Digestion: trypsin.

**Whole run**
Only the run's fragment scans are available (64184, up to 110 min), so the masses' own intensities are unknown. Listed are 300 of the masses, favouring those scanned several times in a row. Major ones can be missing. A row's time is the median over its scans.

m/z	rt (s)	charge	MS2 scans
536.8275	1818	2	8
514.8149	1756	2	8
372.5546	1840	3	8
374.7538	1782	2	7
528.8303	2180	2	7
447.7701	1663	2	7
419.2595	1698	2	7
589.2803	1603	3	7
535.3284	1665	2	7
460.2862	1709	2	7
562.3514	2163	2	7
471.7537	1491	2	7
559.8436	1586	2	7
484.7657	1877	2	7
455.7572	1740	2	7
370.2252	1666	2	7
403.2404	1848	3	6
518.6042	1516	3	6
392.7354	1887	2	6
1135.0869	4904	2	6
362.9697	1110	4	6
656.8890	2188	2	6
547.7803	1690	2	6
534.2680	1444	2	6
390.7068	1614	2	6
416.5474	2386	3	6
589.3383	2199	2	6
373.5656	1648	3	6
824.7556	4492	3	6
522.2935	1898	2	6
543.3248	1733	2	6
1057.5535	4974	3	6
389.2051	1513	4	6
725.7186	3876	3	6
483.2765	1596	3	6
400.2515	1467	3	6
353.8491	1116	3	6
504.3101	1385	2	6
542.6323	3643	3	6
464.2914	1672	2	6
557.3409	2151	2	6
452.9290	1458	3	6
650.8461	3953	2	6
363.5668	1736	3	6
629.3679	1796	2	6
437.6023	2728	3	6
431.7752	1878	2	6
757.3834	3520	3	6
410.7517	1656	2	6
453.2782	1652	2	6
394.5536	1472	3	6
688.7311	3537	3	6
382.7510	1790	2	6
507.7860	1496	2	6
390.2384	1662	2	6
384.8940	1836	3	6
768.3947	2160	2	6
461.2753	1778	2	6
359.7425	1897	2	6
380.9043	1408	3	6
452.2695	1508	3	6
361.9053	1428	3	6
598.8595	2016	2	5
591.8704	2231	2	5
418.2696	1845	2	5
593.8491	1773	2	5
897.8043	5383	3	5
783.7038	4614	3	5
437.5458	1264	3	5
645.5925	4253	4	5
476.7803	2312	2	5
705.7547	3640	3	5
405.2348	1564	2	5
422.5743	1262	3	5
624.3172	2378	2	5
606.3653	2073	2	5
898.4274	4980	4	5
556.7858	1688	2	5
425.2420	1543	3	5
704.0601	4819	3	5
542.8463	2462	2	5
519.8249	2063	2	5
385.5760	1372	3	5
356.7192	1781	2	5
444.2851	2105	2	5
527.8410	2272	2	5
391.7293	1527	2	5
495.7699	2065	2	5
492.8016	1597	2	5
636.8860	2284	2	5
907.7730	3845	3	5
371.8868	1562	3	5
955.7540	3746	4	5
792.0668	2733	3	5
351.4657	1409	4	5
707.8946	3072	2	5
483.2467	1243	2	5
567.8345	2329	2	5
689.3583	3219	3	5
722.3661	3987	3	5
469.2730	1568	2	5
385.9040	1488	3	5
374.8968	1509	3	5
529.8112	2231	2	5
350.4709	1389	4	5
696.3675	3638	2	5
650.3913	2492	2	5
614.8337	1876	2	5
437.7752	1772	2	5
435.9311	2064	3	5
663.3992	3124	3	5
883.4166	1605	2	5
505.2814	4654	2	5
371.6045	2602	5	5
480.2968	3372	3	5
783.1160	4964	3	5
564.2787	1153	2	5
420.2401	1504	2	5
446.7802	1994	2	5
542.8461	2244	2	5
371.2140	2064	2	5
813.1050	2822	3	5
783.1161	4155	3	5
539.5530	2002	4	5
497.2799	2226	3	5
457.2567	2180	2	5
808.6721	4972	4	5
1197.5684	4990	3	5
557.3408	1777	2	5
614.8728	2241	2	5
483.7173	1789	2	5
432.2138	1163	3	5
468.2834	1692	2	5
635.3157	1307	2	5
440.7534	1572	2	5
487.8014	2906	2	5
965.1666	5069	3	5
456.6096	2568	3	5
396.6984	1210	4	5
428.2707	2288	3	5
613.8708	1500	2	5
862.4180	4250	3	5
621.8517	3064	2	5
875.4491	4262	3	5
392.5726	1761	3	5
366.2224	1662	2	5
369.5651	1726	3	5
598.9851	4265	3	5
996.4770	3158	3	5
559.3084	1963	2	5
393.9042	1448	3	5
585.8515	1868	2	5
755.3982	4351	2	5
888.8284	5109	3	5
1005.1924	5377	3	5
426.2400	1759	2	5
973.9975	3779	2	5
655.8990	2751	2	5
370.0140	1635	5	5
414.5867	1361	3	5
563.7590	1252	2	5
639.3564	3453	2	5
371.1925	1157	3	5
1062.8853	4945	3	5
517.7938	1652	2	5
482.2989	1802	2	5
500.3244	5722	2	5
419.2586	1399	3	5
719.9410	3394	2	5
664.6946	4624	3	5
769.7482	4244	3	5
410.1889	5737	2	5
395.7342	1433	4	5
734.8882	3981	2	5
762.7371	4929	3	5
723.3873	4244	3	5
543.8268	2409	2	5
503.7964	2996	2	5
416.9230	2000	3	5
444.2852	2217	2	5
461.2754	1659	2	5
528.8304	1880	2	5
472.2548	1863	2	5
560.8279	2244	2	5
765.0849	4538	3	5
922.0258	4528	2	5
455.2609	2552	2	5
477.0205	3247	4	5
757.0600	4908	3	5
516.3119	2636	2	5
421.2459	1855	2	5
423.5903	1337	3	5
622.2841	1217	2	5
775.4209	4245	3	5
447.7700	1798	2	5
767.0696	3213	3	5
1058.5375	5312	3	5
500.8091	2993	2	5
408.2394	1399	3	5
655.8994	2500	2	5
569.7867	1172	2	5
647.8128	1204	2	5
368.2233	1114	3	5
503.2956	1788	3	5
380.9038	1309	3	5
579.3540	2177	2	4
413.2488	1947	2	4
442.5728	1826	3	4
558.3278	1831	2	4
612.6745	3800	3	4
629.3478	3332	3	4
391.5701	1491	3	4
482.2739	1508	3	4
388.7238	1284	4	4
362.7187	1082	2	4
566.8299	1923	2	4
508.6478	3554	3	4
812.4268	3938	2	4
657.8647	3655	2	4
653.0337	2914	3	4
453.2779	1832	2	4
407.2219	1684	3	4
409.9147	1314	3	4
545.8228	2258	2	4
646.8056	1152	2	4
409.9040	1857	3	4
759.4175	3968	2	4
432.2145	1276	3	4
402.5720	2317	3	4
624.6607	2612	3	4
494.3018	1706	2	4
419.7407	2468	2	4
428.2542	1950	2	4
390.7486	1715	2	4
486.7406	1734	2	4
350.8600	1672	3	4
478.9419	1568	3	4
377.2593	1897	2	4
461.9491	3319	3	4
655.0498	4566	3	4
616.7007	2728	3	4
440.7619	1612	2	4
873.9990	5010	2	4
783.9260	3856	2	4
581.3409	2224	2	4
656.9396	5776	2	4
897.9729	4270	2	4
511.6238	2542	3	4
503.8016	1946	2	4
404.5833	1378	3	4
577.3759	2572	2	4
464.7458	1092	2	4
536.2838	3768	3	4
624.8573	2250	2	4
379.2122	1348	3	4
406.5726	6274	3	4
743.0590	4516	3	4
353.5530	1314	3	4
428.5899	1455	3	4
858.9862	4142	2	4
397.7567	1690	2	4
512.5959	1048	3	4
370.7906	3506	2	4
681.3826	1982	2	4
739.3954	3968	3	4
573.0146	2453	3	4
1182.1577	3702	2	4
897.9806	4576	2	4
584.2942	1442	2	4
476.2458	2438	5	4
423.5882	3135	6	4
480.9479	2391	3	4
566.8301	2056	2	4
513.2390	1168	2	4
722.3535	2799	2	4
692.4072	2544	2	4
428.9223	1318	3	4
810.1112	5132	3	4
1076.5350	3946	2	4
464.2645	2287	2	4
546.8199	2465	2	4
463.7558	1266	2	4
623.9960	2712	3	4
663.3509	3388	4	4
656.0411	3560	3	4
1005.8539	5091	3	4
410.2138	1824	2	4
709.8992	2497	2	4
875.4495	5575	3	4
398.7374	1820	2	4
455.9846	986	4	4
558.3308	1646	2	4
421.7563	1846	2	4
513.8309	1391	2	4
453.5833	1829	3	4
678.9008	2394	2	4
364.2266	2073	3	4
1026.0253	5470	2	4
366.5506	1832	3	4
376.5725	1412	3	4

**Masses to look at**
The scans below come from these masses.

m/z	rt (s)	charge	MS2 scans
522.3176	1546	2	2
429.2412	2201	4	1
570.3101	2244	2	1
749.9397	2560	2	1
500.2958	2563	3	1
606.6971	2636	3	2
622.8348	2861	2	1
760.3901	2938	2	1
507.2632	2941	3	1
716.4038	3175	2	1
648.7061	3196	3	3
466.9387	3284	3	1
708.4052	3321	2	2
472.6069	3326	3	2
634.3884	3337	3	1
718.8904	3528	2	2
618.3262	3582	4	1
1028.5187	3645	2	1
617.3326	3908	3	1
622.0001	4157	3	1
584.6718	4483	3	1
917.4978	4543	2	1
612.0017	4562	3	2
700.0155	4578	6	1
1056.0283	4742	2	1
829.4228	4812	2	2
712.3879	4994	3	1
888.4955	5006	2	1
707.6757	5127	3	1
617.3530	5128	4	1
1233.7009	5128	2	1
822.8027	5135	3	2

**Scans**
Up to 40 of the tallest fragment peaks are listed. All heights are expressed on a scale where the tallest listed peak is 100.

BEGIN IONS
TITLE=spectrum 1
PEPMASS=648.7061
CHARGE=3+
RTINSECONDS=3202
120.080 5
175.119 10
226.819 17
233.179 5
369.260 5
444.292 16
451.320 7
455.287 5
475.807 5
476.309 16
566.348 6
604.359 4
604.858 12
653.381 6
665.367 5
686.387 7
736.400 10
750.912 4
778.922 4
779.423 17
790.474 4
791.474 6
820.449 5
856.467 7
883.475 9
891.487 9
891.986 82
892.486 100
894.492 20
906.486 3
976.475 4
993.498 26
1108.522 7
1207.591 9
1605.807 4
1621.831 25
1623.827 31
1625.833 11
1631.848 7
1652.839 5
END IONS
Match: [+304.2071]-K[+304.2071]VDQEYEGIVR [confident, 99%]
Ions assigned:
- y1, 175.119
- b1 2+, 369.260
- y4, 444.292
- b3 2+, 476.309
- b5 2+, 604.858
- b6 2+, 686.387
- y6, 736.400
- b7 2+, 750.912
- b8 2+, 779.423
- y8-NH3, 976.475
- y8, 993.498
- y9, 1108.522
- y10, 1207.591

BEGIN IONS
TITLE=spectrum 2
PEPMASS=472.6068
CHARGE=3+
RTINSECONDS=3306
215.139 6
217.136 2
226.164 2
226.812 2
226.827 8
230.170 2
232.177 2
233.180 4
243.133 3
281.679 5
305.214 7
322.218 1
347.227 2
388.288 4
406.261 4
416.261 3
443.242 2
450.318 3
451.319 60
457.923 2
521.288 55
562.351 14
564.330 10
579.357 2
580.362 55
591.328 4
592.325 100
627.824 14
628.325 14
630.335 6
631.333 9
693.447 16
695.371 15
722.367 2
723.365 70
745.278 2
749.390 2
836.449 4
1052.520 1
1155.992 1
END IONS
Match: [+304.2071]-TDAMLEK[+304.2071] [confident, 98%]
Ions assigned:
- internal LE-CO, 215.139
- y1 2+, 226.164
- internal LE, 243.133
- y2-H2O 2+, 281.679
- tag ion, 305.214
- y3 2+, 347.227
- b1, 406.261
- y1, 451.319
- b2, 521.288
- y2-H2O, 562.351
- a3, 564.330
- y2, 580.362
- b3, 592.325
- y3, 693.447
- a4, 695.371
- b4, 723.365
- b5, 836.449

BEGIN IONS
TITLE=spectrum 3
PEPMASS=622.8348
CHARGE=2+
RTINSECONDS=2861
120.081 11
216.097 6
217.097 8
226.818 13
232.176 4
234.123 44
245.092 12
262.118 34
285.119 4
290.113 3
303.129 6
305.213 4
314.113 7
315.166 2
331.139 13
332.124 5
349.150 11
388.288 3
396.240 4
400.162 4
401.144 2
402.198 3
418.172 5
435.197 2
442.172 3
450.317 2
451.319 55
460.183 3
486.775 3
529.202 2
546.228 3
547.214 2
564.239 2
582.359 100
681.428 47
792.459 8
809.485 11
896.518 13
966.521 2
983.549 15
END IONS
Match: NFSSQVMK[+304.2071] [confident, 99%]
Ions assigned:
- imm(F), 120.081
- internal SQ, 216.097
- a2, 234.123
- b2-NH3, 245.092
- b2, 262.118
- internal SSQ-H2O, 285.119
- internal SSQ, 303.129
- tag ion, 305.213
- internal SQV, 315.166
- b3-H2O, 331.139
- b3-NH3, 332.124
- b3, 349.150
- internal SSQV, 402.198
- b4-H2O, 418.172
- y1, 451.319
- b5-H2O, 546.228
- b5-NH3, 547.214
- b5, 564.239
- y2, 582.359
- y3, 681.428
- y4-NH3, 792.459
- y4, 809.485
- y5, 896.518
- y6-NH3, 966.521
- y6, 983.549

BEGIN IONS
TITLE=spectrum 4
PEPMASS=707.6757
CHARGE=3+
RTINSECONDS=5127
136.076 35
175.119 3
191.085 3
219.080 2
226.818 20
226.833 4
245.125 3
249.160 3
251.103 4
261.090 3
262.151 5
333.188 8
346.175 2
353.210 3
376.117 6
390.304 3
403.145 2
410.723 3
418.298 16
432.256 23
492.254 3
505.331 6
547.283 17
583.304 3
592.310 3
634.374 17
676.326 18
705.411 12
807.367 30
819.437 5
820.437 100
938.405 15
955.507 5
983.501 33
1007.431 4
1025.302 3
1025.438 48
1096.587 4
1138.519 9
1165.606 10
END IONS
Match: [+304.2071]-ISEADYLSMMEDVASR [confident, 99%]
Ions assigned:
- imm(Y), 136.076
- y1, 175.119
- internal SM-CO, 191.085
- internal SM, 219.080
- y2-NH3, 245.125
- internal ME, 261.090
- y2, 262.151
- y3, 333.188
- internal MED, 376.117
- a1, 390.304
- internal SEAD, 403.145
- b1, 418.298
- y4, 432.256
- b2, 505.331
- y5, 547.283
- b3, 634.374
- y6, 676.326
- b4, 705.411
- y7, 807.367
- b5, 820.437
- y8, 938.405
- a6, 955.507
- b6, 983.501
- y9-H2O, 1007.431
- y9, 1025.438
- b7, 1096.587
- y10, 1138.519
- b8-H2O, 1165.606

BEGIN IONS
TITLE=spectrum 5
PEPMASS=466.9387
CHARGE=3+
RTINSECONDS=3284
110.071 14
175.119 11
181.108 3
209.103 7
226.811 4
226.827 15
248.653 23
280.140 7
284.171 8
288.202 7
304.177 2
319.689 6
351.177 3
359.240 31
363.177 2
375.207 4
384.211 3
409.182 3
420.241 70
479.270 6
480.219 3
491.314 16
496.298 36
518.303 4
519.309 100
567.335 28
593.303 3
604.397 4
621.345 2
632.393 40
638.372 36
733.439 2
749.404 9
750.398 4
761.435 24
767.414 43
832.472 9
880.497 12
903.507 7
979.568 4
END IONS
Match: [+304.2071]-DVIEAAHALR [confident, 99%]
Ions assigned:
- imm(H), 110.071
- y1, 175.119
- internal AH-CO, 181.108
- internal AH, 209.103
- y4 2+, 248.653
- internal AAH, 280.140
- y5 2+, 284.171
- y2, 288.202
- y6 2+, 319.689
- internal AAHA, 351.177
- y3, 359.240
- y7-H2O 2+, 375.207
- y7 2+, 384.211
- internal EAAH, 409.182
- b1, 420.241
- y4-NH3, 479.270
- a2, 491.314
- y4, 496.298
- b2, 519.309
- y5, 567.335
- a3, 604.397
- y6-NH3, 621.345
- b3, 632.393
- y6, 638.372
- a4, 733.439
- y7-H2O, 749.404
- b4, 761.435
- y7, 767.414
- b5, 832.472
- y8, 880.497
- b6, 903.507
- y9, 979.568

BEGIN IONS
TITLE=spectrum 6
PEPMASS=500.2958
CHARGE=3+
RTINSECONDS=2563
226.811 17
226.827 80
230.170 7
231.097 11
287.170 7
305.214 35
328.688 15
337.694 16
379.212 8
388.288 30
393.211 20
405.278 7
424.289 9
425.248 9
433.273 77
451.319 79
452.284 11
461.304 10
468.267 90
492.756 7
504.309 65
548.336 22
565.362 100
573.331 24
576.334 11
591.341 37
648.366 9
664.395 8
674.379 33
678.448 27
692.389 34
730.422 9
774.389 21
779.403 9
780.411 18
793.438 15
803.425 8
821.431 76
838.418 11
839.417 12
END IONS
Match: [+304.2071]-QASTELNK[+304.2071] [confident, 99%]
Ions assigned:
- internal TE, 231.097
- tag ion, 305.214
- a1, 405.278
- b1, 433.273
- y1, 451.319
- b2, 504.309
- y2-NH3, 548.336
- y2, 565.362
- b3-H2O, 573.331
- b3, 591.341
- a4, 664.395
- b4-H2O, 674.379
- y3, 678.448
- b4, 692.389
- a5, 793.438
- b5-H2O, 803.425
- b5, 821.431

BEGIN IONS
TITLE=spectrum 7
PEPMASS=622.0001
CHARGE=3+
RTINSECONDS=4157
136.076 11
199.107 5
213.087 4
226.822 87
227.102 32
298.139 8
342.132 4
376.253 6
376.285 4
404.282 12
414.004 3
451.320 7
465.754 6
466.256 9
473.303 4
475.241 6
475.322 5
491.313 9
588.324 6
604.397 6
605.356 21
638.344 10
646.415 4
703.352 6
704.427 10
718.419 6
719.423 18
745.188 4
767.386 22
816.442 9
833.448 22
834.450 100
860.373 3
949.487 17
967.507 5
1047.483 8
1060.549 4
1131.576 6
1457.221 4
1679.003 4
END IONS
Match: [+304.2071]-ATQVLSEQDIWNR [probable, 90%]
Ions assigned:
- b1, 376.253
- y3, 475.241
- y4, 588.324
- b3, 605.356
- y5, 703.352
- b4, 704.427
- y8, 1047.483

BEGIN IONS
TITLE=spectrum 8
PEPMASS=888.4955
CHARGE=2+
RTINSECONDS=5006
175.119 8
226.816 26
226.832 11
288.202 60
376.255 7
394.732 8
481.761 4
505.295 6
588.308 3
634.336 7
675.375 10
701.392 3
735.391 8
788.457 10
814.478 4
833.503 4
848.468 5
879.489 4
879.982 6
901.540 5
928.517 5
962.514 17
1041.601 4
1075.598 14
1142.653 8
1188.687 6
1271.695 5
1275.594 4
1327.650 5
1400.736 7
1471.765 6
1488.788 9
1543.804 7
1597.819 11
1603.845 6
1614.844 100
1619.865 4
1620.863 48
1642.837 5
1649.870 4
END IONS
Match: [+304.2071]-AEETLNLIANDIR [likely, 75%]; alternatively [+304.2071]-AEETLNLIANDLR [unlikely, 20%]
Mass alone cannot separate the I and L versions.
Ions assigned, assuming the first:
- y1, 175.119
- y2, 288.202
- b1, 376.255
- b2, 505.295
- y5, 588.308
- b3, 634.336
- y6, 701.392
- b4, 735.391
- y7, 814.478
- b5, 848.468
- parent-H2O 2+, 879.489
- parent-NH3 2+, 879.982
- y8, 928.517
- b6, 962.514
- y9, 1041.601
- b7, 1075.598
- y10, 1142.653
- b8, 1188.687
- y11, 1271.695
- y12, 1400.736
- b11-NH3, 1471.765
- b11, 1488.788

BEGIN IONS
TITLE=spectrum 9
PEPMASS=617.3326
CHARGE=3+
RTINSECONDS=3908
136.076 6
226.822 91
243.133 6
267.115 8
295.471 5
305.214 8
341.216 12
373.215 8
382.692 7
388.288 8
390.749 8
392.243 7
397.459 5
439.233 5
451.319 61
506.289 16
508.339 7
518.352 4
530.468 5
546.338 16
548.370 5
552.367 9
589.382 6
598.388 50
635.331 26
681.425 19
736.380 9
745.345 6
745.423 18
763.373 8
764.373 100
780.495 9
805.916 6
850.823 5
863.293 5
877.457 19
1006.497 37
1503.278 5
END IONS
Match: [+304.2071]-SNEEIEVM[+15.9949]FK[+304.2071] [confident, 99%]
Ions assigned:
- internal EI, 243.133
- tag ion, 305.214
- y3-CH4SO 2+, 341.216
- y3 2+, 373.215
- b1, 392.243
- y1, 451.319
- b2, 506.289
- y2, 598.388
- b3, 635.331
- y3-CH4SO, 681.425
- a4, 736.380
- y3, 745.423
- b4, 764.373
- y4-CH4SO, 780.495
- b5, 877.457
- b6, 1006.497

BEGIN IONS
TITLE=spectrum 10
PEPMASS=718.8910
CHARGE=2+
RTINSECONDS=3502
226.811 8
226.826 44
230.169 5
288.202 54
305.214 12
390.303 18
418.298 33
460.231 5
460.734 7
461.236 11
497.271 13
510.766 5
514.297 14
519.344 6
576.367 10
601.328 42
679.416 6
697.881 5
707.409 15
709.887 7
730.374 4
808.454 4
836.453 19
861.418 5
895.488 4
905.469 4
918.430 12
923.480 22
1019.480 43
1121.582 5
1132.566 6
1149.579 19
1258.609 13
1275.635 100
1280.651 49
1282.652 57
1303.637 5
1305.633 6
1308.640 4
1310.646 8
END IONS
Match: [+304.2071]-ITGMESPEIR [confident, 99%]
Ions assigned:
- y2, 288.202
- tag ion, 305.214
- a1, 390.303
- b1, 418.298
- y4-NH3, 497.271
- y4, 514.297
- b2, 519.344
- b3, 576.367
- y5, 601.328
- a4, 679.416
- b4, 707.409
- parent-H2O 2+, 709.887
- y6, 730.374
- a5, 808.454
- b5, 836.453
- y7, 861.418
- a6, 895.488
- b6-H2O, 905.469
- y8, 918.430
- b6, 923.480
- y9, 1019.480
- a8, 1121.582
- b8, 1149.579

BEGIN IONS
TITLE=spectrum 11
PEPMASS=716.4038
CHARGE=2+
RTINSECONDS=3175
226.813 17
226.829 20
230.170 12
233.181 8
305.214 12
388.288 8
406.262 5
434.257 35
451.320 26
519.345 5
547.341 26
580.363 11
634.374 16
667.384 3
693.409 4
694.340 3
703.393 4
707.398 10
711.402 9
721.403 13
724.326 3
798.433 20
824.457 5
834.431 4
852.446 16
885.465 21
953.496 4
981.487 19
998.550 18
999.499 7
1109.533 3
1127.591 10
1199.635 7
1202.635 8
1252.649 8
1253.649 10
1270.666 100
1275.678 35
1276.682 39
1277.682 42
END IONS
Match: [+304.2071]-ELSSMEK[+304.2071] [confident, 99%]
Ions assigned:
- tag ion, 305.214
- a1, 406.262
- b1, 434.257
- y1, 451.320
- a2, 519.345
- b2, 547.341
- y2, 580.363
- b3, 634.374
- a4, 693.409
- b4-H2O, 703.393
- parent-H2O 2+, 707.398
- y3, 711.402
- b4, 721.403
- y4, 798.433
- b5-H2O, 834.431
- b5, 852.446
- y5, 885.465
- a6, 953.496
- b6, 981.487
- y6, 998.550

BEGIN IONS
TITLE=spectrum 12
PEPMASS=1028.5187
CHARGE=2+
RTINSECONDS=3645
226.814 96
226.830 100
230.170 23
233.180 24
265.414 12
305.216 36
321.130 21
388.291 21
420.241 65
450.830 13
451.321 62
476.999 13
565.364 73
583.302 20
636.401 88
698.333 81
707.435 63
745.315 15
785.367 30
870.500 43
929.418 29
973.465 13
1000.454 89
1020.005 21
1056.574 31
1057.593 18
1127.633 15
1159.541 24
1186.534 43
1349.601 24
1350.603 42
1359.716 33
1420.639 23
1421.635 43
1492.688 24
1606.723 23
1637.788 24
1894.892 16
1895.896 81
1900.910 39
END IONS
Match: [+304.2071]-DYDSSGAWYAANK[+304.2071] [confident, 99%]
Ions assigned:
- tag ion, 305.216
- b1, 420.241
- y1, 451.321
- y2, 565.364
- b2, 583.302
- y3, 636.401
- b3, 698.333
- y4, 707.435
- b4, 785.367
- y5, 870.500
- b6, 929.418
- b7, 1000.454
- parent-NH3 2+, 1020.005
- y6, 1056.574
- y7, 1127.633
- b8, 1186.534
- b9, 1349.601
- b10, 1420.639

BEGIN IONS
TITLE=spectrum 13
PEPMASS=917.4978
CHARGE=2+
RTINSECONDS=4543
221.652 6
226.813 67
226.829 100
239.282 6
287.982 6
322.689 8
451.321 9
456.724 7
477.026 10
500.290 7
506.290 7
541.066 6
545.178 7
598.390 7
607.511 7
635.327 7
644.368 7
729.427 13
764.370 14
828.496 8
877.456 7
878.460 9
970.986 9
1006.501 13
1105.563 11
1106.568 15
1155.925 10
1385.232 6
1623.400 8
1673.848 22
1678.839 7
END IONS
Against scan 9, the neutral mass is about 15.99 Da lighter. The peaks in common include that scan's b2, b3, b4, b5, b6, y1 and y2. Shifted by that mass: scan 9's y3 to 729.427.
Match: [+304.2071]-SNEEIEVMFK[+304.2071] [confident, 99%]
Ions assigned:
- y1, 451.321
- b2, 506.290
- y2, 598.390
- b3, 635.327
- y3, 729.427
- b4, 764.370
- y4, 828.496
- b5, 877.456
- b6, 1006.501
- b7, 1105.563

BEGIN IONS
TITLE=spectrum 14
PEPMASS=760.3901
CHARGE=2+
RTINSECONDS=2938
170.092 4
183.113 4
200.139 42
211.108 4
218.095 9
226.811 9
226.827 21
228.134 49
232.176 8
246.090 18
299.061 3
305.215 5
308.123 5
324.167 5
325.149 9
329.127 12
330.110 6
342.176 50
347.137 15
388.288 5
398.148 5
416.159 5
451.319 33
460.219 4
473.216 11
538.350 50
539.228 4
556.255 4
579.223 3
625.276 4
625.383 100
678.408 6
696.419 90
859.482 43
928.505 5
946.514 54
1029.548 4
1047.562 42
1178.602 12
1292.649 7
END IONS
Match: NINMTSYASSK[+304.2071] [confident, 99%]
Ions assigned:
- a2, 200.139
- b2-NH3, 211.108
- internal NM-CO, 218.095
- b2, 228.134
- internal NM, 246.090
- tag ion, 305.215
- b3-H2O, 324.167
- b3-NH3, 325.149
- internal NMT-H2O, 329.127
- b3, 342.176
- internal NMT, 347.137
- y1, 451.319
- internal INMT, 460.219
- b4, 473.216
- y2, 538.350
- b5-H2O, 556.255
- y3, 625.383
- y4-H2O, 678.408
- y4, 696.419
- y5, 859.482
- y6-H2O, 928.505
- y6, 946.514
- y7-H2O, 1029.548
- y7, 1047.562
- y8, 1178.602
- y9, 1292.649

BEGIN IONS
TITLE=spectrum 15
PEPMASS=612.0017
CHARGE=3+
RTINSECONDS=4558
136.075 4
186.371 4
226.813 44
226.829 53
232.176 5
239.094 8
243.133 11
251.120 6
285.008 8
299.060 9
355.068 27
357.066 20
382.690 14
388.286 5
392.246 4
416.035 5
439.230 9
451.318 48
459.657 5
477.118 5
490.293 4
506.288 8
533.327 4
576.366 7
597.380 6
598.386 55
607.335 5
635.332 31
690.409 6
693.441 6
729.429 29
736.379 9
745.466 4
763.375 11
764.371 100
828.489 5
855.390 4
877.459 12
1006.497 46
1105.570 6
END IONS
The same neutral mass as scan 13, at another charge and at about the same time. Recurring here: that scan's b4, b5, b6, b7, y1, y2, y3 and y4.
Match: [+304.2071]-SNEEIEVMFK[+304.2071] [confident, 99%]
Ions assigned:
- internal EI, 243.133
- b1, 392.246
- y1, 451.318
- b2, 506.288
- y2, 598.386
- a3, 607.335
- b3, 635.332
- y3, 729.429
- a4, 736.379
- b4, 764.371
- y4, 828.489
- b5, 877.459
- b6, 1006.497
- b7, 1105.570

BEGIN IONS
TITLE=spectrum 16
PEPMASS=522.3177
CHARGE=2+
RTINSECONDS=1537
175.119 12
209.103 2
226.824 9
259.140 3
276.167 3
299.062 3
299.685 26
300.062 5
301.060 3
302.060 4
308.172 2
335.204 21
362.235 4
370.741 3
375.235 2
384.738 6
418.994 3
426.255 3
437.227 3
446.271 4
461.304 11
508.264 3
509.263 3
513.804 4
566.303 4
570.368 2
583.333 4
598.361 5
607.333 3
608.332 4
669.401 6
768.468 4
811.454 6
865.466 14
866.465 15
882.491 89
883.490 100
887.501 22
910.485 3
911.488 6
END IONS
Match: [+304.2071]-GVHAVTR [confident, 99%]
Ions assigned:
- y1, 175.119
- y2-NH3, 259.140
- y2, 276.167
- internal VHA, 308.172
- b4 2+, 335.204
- b1, 362.235
- y3, 375.235
- b5 2+, 384.738
- b6-H2O 2+, 426.255
- y4, 446.271
- b2, 461.304
- parent-NH3 2+, 513.804
- y5-NH3, 566.303
- a3, 570.368
- y5, 583.333
- b3, 598.361
- b4, 669.401
- b5, 768.468

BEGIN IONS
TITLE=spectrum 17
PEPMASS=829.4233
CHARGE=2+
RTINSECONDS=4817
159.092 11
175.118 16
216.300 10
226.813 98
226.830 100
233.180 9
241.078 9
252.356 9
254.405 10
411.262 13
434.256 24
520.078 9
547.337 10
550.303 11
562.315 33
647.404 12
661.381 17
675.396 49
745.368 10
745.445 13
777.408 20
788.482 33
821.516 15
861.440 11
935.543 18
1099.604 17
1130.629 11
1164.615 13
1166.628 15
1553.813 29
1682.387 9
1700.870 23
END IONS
Match: unidentified
Some peaks fit a peptide that may have been co-isolated: [+304.2071]-EQIIFPEIDYDK[+304.2071]VDR (3+, m/z 830.12): y1 175.118, b2 562.315, b3 675.396, b4 788.482, y4 821.516, y6 1099.604, y10 1553.813

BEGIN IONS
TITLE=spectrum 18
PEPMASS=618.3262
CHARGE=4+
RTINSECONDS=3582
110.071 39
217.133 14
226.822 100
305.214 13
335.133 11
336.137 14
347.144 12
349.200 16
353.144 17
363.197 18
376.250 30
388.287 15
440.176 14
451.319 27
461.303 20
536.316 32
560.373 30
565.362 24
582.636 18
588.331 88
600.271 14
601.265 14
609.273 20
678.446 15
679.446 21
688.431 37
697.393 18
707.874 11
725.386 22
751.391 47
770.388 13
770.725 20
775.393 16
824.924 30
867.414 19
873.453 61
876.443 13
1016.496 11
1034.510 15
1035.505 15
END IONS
Match: [+304.2071]-APDHPFSK[+304.2071]DESDFLTR [confident, 99%]
Ions assigned:
- imm(H), 110.071
- tag ion, 305.214
- b4 2+, 363.197
- b1, 376.250
- y4, 536.316
- y12 3+, 582.636
- b3, 588.331
- a4, 697.393
- y9 2+, 707.874
- b4, 725.386
- y10 2+, 751.391
- y11 2+, 824.924
- y7, 867.414
- y12 2+, 873.453

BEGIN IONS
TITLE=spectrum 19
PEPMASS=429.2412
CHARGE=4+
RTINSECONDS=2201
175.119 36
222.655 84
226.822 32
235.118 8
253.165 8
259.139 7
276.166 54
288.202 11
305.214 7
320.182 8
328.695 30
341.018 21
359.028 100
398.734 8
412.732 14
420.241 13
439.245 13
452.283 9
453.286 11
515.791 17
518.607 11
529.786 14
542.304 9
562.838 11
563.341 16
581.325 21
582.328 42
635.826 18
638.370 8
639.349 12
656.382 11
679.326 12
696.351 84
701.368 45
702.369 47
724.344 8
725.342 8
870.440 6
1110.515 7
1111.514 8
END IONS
Match: [+304.2071]-DRFTPHPDLRR [confident, 98%]
Ions assigned:
- y1, 175.119
- y3 2+, 222.655
- tag ion, 305.214
- y5-NH3 2+, 320.182
- y5 2+, 328.695
- b4 2+, 412.732
- b1, 420.241
- b6 2+, 529.786
- y4-NH3, 542.304
- b8 2+, 635.826
- y5-H2O, 638.370
- y5, 656.382

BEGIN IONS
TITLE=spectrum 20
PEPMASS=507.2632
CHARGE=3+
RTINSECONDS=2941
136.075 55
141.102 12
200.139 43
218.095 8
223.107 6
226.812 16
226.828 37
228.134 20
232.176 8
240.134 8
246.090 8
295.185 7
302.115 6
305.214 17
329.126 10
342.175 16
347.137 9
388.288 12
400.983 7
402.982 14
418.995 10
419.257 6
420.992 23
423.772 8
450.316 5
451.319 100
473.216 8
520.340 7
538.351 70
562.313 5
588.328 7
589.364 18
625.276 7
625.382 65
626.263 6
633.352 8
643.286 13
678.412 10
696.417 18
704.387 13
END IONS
The same neutral mass as scan 14, in a different charge state and at about the same time. The peaks in common include scan 14's b2, b3, b4, y1, y2, y3 and y4.
Match: NINMTSYASSK[+304.2071] [confident, 99%]
Ions assigned:
- imm(Y), 136.075
- a2, 200.139
- internal NM-CO, 218.095
- b2, 228.134
- internal NM, 246.090
- tag ion, 305.214
- internal NMT-H2O, 329.126
- b3, 342.175
- internal NMT, 347.137
- y1, 451.319
- b4, 473.216
- y2-H2O, 520.340
- y2, 538.351
- y3, 625.382
- b6-H2O, 643.286
- y4-H2O, 678.412
- y4, 696.417

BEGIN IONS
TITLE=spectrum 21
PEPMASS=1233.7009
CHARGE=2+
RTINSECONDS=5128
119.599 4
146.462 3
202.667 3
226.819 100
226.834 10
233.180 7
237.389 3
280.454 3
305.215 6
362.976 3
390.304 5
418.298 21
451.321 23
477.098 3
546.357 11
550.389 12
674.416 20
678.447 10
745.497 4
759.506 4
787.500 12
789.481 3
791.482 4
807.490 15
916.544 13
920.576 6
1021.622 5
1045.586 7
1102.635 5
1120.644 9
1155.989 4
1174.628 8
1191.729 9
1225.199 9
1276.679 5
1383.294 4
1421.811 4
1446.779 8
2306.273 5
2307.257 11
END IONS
Match: [+304.2071]-LQQIEEETGLTIEQVK[+304.2071] [confident, 99%]
Ions assigned:
- tag ion, 305.215
- a1, 390.304
- b1, 418.298
- y1, 451.321
- b2, 546.357
- y2, 550.389
- b3, 674.416
- y3, 678.447
- a4, 759.506
- b4, 787.500
- y4-H2O, 789.481
- y4, 807.490
- b5, 916.544
- y5, 920.576
- y6, 1021.622
- b6, 1045.586
- b7, 1174.628
- y8, 1191.729
- parent-NH3 2+, 1225.199
- y10, 1421.811

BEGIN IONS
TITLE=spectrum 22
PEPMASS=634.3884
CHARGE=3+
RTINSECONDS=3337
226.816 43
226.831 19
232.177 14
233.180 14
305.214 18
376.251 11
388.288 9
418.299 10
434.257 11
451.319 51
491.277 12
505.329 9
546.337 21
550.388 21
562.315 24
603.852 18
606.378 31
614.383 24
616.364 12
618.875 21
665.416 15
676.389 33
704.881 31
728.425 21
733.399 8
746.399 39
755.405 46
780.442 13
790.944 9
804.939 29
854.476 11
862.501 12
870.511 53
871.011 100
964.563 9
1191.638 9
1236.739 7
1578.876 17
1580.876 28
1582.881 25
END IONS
Match: [+304.2071]-AEK[+304.2071]ALDDVK[+304.2071] [confident, 99%]
Ions assigned:
- tag ion, 305.214
- b1, 376.251
- y1, 451.319
- y2, 550.388
- b6 2+, 618.875
- y3, 665.416
- b7 2+, 676.389
- y4, 780.442
- y6, 964.563
- b6, 1236.739

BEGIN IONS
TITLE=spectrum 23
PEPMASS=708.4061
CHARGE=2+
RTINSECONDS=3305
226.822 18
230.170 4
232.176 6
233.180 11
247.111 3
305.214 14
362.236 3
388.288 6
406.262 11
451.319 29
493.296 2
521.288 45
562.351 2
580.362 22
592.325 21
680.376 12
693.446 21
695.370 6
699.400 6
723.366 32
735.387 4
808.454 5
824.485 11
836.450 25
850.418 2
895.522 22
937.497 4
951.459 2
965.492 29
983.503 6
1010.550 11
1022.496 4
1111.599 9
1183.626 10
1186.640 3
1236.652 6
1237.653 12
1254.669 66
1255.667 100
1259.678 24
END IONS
The same neutral mass as scan 2, at another charge and at about the same time. Shared peaks include scan 2's b1, b2, b3, b4, b5, y1, y2 and y3.
Match: [+304.2071]-TDAMLEK[+304.2071] [confident, 99%]
Ions assigned:
- tag ion, 305.214
- b1, 406.262
- y1, 451.319
- a2, 493.296
- b2, 521.288
- y2-H2O, 562.351
- y2, 580.362
- b3, 592.325
- y3, 693.446
- a4, 695.370
- parent-H2O 2+, 699.400
- b4, 723.366
- a5, 808.454
- y4, 824.485
- b5, 836.450
- y5, 895.522
- a6, 937.497
- b6, 965.492
- y6, 1010.550

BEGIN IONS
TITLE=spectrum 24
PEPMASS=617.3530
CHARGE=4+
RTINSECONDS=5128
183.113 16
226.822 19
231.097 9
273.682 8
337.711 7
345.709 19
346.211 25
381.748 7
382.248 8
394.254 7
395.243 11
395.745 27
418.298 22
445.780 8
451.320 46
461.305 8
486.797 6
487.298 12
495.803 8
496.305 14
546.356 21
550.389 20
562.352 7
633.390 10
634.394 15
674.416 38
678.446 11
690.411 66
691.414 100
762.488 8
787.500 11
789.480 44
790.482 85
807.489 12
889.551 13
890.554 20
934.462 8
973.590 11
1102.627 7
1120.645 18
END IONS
The same neutral mass as scan 21, at another charge and at about the same time. The peaks in common include that scan's b1, b2, b3, b4, y1, y2, y3 and y4.
Match: [+304.2071]-LQQIEEETGLTIEQVK[+304.2071] [confident, 99%]
Ions assigned:
- y4-H2O 2+, 395.243
- b1, 418.298
- y1, 451.320
- b2, 546.356
- y2, 550.389
- b3, 674.416
- y3, 678.446
- b4, 787.500
- y4-H2O, 789.480
- y4, 807.489

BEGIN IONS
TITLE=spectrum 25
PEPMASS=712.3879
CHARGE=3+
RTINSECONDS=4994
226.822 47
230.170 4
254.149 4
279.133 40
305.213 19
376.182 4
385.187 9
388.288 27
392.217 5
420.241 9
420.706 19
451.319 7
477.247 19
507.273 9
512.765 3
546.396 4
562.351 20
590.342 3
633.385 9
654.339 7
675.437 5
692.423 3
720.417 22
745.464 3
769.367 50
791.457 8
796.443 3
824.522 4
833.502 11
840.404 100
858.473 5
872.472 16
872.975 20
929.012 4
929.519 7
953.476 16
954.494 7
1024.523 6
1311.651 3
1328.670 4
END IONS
Match: [+304.2071]-DSFDALASAEK[+304.2071]LPY [confident, 99%]
Ions assigned:
- y2, 279.133
- tag ion, 305.213
- y3, 392.217
- b1, 420.241
- b2, 507.273
- internal K[+304.2071]L, 546.396
- internal EK[+304.2071], 562.351
- internal AEK[+304.2071], 633.385
- b3, 654.339
- internal EK[+304.2071]L, 675.437
- internal SAEK[+304.2071], 720.417
- b4, 769.367
- y4, 824.522
- b5, 840.404
- b11 2+, 872.472
- b11 2+ M+1, 872.975
- b12 2+, 929.012
- b12 2+ M+1, 929.519
- b7, 1024.523

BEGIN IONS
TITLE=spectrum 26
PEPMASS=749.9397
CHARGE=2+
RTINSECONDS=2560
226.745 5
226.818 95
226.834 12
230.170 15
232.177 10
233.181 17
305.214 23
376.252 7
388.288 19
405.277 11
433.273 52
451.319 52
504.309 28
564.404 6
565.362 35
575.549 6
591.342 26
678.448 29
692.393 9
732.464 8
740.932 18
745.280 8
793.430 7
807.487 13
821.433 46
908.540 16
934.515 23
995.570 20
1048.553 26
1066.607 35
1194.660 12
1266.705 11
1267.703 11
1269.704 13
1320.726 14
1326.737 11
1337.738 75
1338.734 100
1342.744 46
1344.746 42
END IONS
Same neutral mass as scan 6, in a different charge state and at about the same time. Recurring here: scan 6's b1, b2, b3, b4, b5, y1, y2 and y3.
Match: [+304.2071]-QASTELNK[+304.2071] [confident, 99%]
Ions assigned:
- tag ion, 305.214
- a1, 405.277
- b1, 433.273
- y1, 451.319
- b2, 504.309
- y2, 565.362
- b3, 591.342
- y3, 678.448
- b4, 692.393
- parent-H2O 2+, 740.932
- y4, 807.487
- b5, 821.433
- y5, 908.540
- b6, 934.515
- y6, 995.570
- b7, 1048.553
- y7, 1066.607

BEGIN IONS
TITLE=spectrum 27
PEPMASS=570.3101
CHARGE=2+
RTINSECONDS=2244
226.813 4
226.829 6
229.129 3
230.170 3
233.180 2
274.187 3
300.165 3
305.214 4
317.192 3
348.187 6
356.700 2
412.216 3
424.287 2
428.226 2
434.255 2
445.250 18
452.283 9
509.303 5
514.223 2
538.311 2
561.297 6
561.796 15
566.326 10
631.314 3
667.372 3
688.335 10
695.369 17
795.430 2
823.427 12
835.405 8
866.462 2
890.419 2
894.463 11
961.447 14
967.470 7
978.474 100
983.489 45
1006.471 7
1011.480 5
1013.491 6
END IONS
Match: [+304.2071]-FGGEQAAR [confident, 99%]
Ions assigned:
- y2-NH3, 229.129
- y3-NH3, 300.165
- tag ion, 305.214
- y3, 317.192
- a1, 424.287
- y4-NH3, 428.226
- y4, 445.250
- b1, 452.283
- b2, 509.303
- parent-NH3 2+, 561.796
- b3, 566.326
- y6, 631.314
- a4, 667.372
- y7, 688.335
- b4, 695.369
- a5, 795.430
- b5, 823.427
- a6, 866.462
- b6, 894.463

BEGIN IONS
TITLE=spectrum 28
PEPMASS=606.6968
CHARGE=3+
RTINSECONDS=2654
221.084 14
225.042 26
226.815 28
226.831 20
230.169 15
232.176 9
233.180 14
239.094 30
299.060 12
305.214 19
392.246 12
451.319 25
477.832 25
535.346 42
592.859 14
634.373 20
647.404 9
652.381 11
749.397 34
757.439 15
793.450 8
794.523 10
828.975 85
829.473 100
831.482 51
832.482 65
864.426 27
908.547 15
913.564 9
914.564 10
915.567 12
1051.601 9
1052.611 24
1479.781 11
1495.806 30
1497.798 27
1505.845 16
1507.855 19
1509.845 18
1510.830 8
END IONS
Match: [+304.2071]-SLEN[+0.9840]DAK[+304.2071]K[+304.2071] [confident, 99%]
Ions assigned:
- tag ion, 305.214
- b1, 392.246
- y1, 451.319
- y3 2+, 477.832
- y4 2+, 535.346
- y5 2+, 592.859
- b3, 634.373
- b4, 749.397
- b5, 864.426

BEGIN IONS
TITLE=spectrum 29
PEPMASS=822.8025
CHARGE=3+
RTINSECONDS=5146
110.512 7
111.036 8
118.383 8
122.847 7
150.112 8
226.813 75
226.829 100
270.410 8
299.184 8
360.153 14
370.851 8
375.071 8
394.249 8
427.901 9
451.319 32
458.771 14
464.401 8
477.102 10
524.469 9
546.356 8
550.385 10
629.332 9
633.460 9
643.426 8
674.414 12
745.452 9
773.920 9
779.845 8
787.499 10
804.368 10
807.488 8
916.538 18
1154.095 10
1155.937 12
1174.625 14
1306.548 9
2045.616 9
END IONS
The same neutral mass as scan 21, in a different charge state and at about the same time. The peaks in common include that scan's b2, b3, b4, b5, b7, y1, y2 and y4.
Match: [+304.2071]-LQQIEEETGLTIEQVK[+304.2071] [confident, 99%]
Ions assigned:
- y1, 451.319
- b2, 546.356
- y2, 550.385
- b3, 674.414
- b4, 787.499
- y4, 807.488
- b5, 916.538
- b7, 1174.625

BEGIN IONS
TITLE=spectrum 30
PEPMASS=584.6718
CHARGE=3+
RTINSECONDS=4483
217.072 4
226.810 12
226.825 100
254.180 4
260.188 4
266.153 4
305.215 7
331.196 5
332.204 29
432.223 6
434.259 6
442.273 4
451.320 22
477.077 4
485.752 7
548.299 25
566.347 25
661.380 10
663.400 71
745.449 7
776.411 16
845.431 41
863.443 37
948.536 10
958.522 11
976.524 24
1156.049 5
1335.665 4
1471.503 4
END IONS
Match: [+304.2071]-ENLDSLIPDK[+304.2071] [confident, 99%]
Ions assigned:
- tag ion, 305.215
- y3 2+, 332.204
- b1, 434.259
- y1, 451.320
- b2, 548.299
- y2, 566.347
- b3, 661.380
- y3, 663.400
- b4, 776.411
- b5-H2O, 845.431
- b5, 863.443
- a6, 948.536
- b6-H2O, 958.522
- b6, 976.524

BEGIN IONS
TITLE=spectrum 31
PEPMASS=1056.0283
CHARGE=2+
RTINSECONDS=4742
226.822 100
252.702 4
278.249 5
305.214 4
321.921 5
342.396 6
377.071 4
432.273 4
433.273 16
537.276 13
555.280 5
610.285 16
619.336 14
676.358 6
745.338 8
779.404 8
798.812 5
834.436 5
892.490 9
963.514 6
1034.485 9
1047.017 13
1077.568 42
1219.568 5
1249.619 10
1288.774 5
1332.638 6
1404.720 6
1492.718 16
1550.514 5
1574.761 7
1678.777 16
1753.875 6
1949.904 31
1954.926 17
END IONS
Match: [+304.2071]-QGEGWGDNAILESAGFR [confident, 99%]
Ions assigned:
- tag ion, 305.214
- b1, 433.273
- y5, 537.276
- b3, 619.336
- b4, 676.358
- y7, 779.404
- y8, 892.490
- y9, 963.514
- b7, 1034.485
- parent-H2O 2+, 1047.017
- y10, 1077.568
- b9, 1219.568
- y12, 1249.619
- b10, 1332.638
- y14, 1492.718
- b12, 1574.761
- y16, 1678.777

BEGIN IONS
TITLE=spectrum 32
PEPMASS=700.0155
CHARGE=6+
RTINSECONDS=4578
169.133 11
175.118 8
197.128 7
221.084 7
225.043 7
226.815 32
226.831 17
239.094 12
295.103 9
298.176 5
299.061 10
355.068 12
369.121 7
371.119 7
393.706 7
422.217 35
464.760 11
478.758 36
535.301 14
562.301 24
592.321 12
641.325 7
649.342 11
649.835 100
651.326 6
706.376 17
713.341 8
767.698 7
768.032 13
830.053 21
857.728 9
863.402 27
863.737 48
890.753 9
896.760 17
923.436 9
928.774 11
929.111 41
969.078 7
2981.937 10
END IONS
Match: [+304.2071]-QESHGLINDIPVTWYADRDWANADLNHEEAVRR [probable, 90%]
Ions assigned:
- internal PV-CO, 169.133
- y1, 175.118
- internal PV, 197.128
- internal PVT, 298.176
- b4 2+, 393.706
- b5 2+, 422.217
- b6 2+, 478.758
- b7 2+, 535.301
- y9 2+, 562.301
- b8 2+, 592.321
- b9-NH3 2+, 641.325
- b3, 649.342
- b9 2+, 649.835
- y16 3+, 651.326
- b10 2+, 706.376
- y18 3+, 713.341
- y19 3+, 767.698
- y19 3+ M+1, 768.032
- y21 3+, 863.402
- y21 3+ M+1, 863.737
- y23 3+, 928.774

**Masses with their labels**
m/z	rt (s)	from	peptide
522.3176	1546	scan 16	[+304.2071]-GVHAVTR
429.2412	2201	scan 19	[+304.2071]-DRFTPHPDLRR
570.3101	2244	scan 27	[+304.2071]-FGGEQAAR
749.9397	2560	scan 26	[+304.2071]-QASTELNK[+304.2071]
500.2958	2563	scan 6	[+304.2071]-QASTELNK[+304.2071]
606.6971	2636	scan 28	[+304.2071]-SLEN[+0.9840]DAK[+304.2071]K[+304.2071]
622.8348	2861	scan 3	NFSSQVMK[+304.2071]
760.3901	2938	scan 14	NINMTSYASSK[+304.2071]
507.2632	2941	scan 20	NINMTSYASSK[+304.2071]
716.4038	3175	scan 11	[+304.2071]-ELSSMEK[+304.2071]
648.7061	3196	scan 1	[+304.2071]-K[+304.2071]VDQEYEGIVR
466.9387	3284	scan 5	[+304.2071]-DVIEAAHALR
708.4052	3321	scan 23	[+304.2071]-TDAMLEK[+304.2071]
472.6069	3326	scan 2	[+304.2071]-TDAMLEK[+304.2071]
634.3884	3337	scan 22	[+304.2071]-AEK[+304.2071]ALDDVK[+304.2071]
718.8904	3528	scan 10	[+304.2071]-ITGMESPEIR
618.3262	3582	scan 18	[+304.2071]-APDHPFSK[+304.2071]DESDFLTR
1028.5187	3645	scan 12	[+304.2071]-DYDSSGAWYAANK[+304.2071]
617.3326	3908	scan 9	[+304.2071]-SNEEIEVM[+15.9949]FK[+304.2071]
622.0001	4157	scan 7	[+304.2071]-ATQVLSEQDIWNR
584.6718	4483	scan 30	[+304.2071]-ENLDSLIPDK[+304.2071]
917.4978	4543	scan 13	[+304.2071]-SNEEIEVMFK[+304.2071]
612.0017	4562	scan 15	[+304.2071]-SNEEIEVMFK[+304.2071]
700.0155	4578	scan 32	[+304.2071]-QESHGLINDIPVTWYADRDWANADLNHEEAVRR
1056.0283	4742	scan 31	[+304.2071]-QGEGWGDNAILESAGFR
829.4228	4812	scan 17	unknown
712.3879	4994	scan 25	[+304.2071]-DSFDALASAEK[+304.2071]LPY
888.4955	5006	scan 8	[+304.2071]-AEETLNLIANDIR (I or L uncertain)
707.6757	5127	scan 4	[+304.2071]-ISEADYLSMMEDVASR
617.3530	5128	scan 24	[+304.2071]-LQQIEEETGLTIEQVK[+304.2071]
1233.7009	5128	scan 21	[+304.2071]-LQQIEEETGLTIEQVK[+304.2071]
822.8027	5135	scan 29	[+304.2071]-LQQIEEETGLTIEQVK[+304.2071]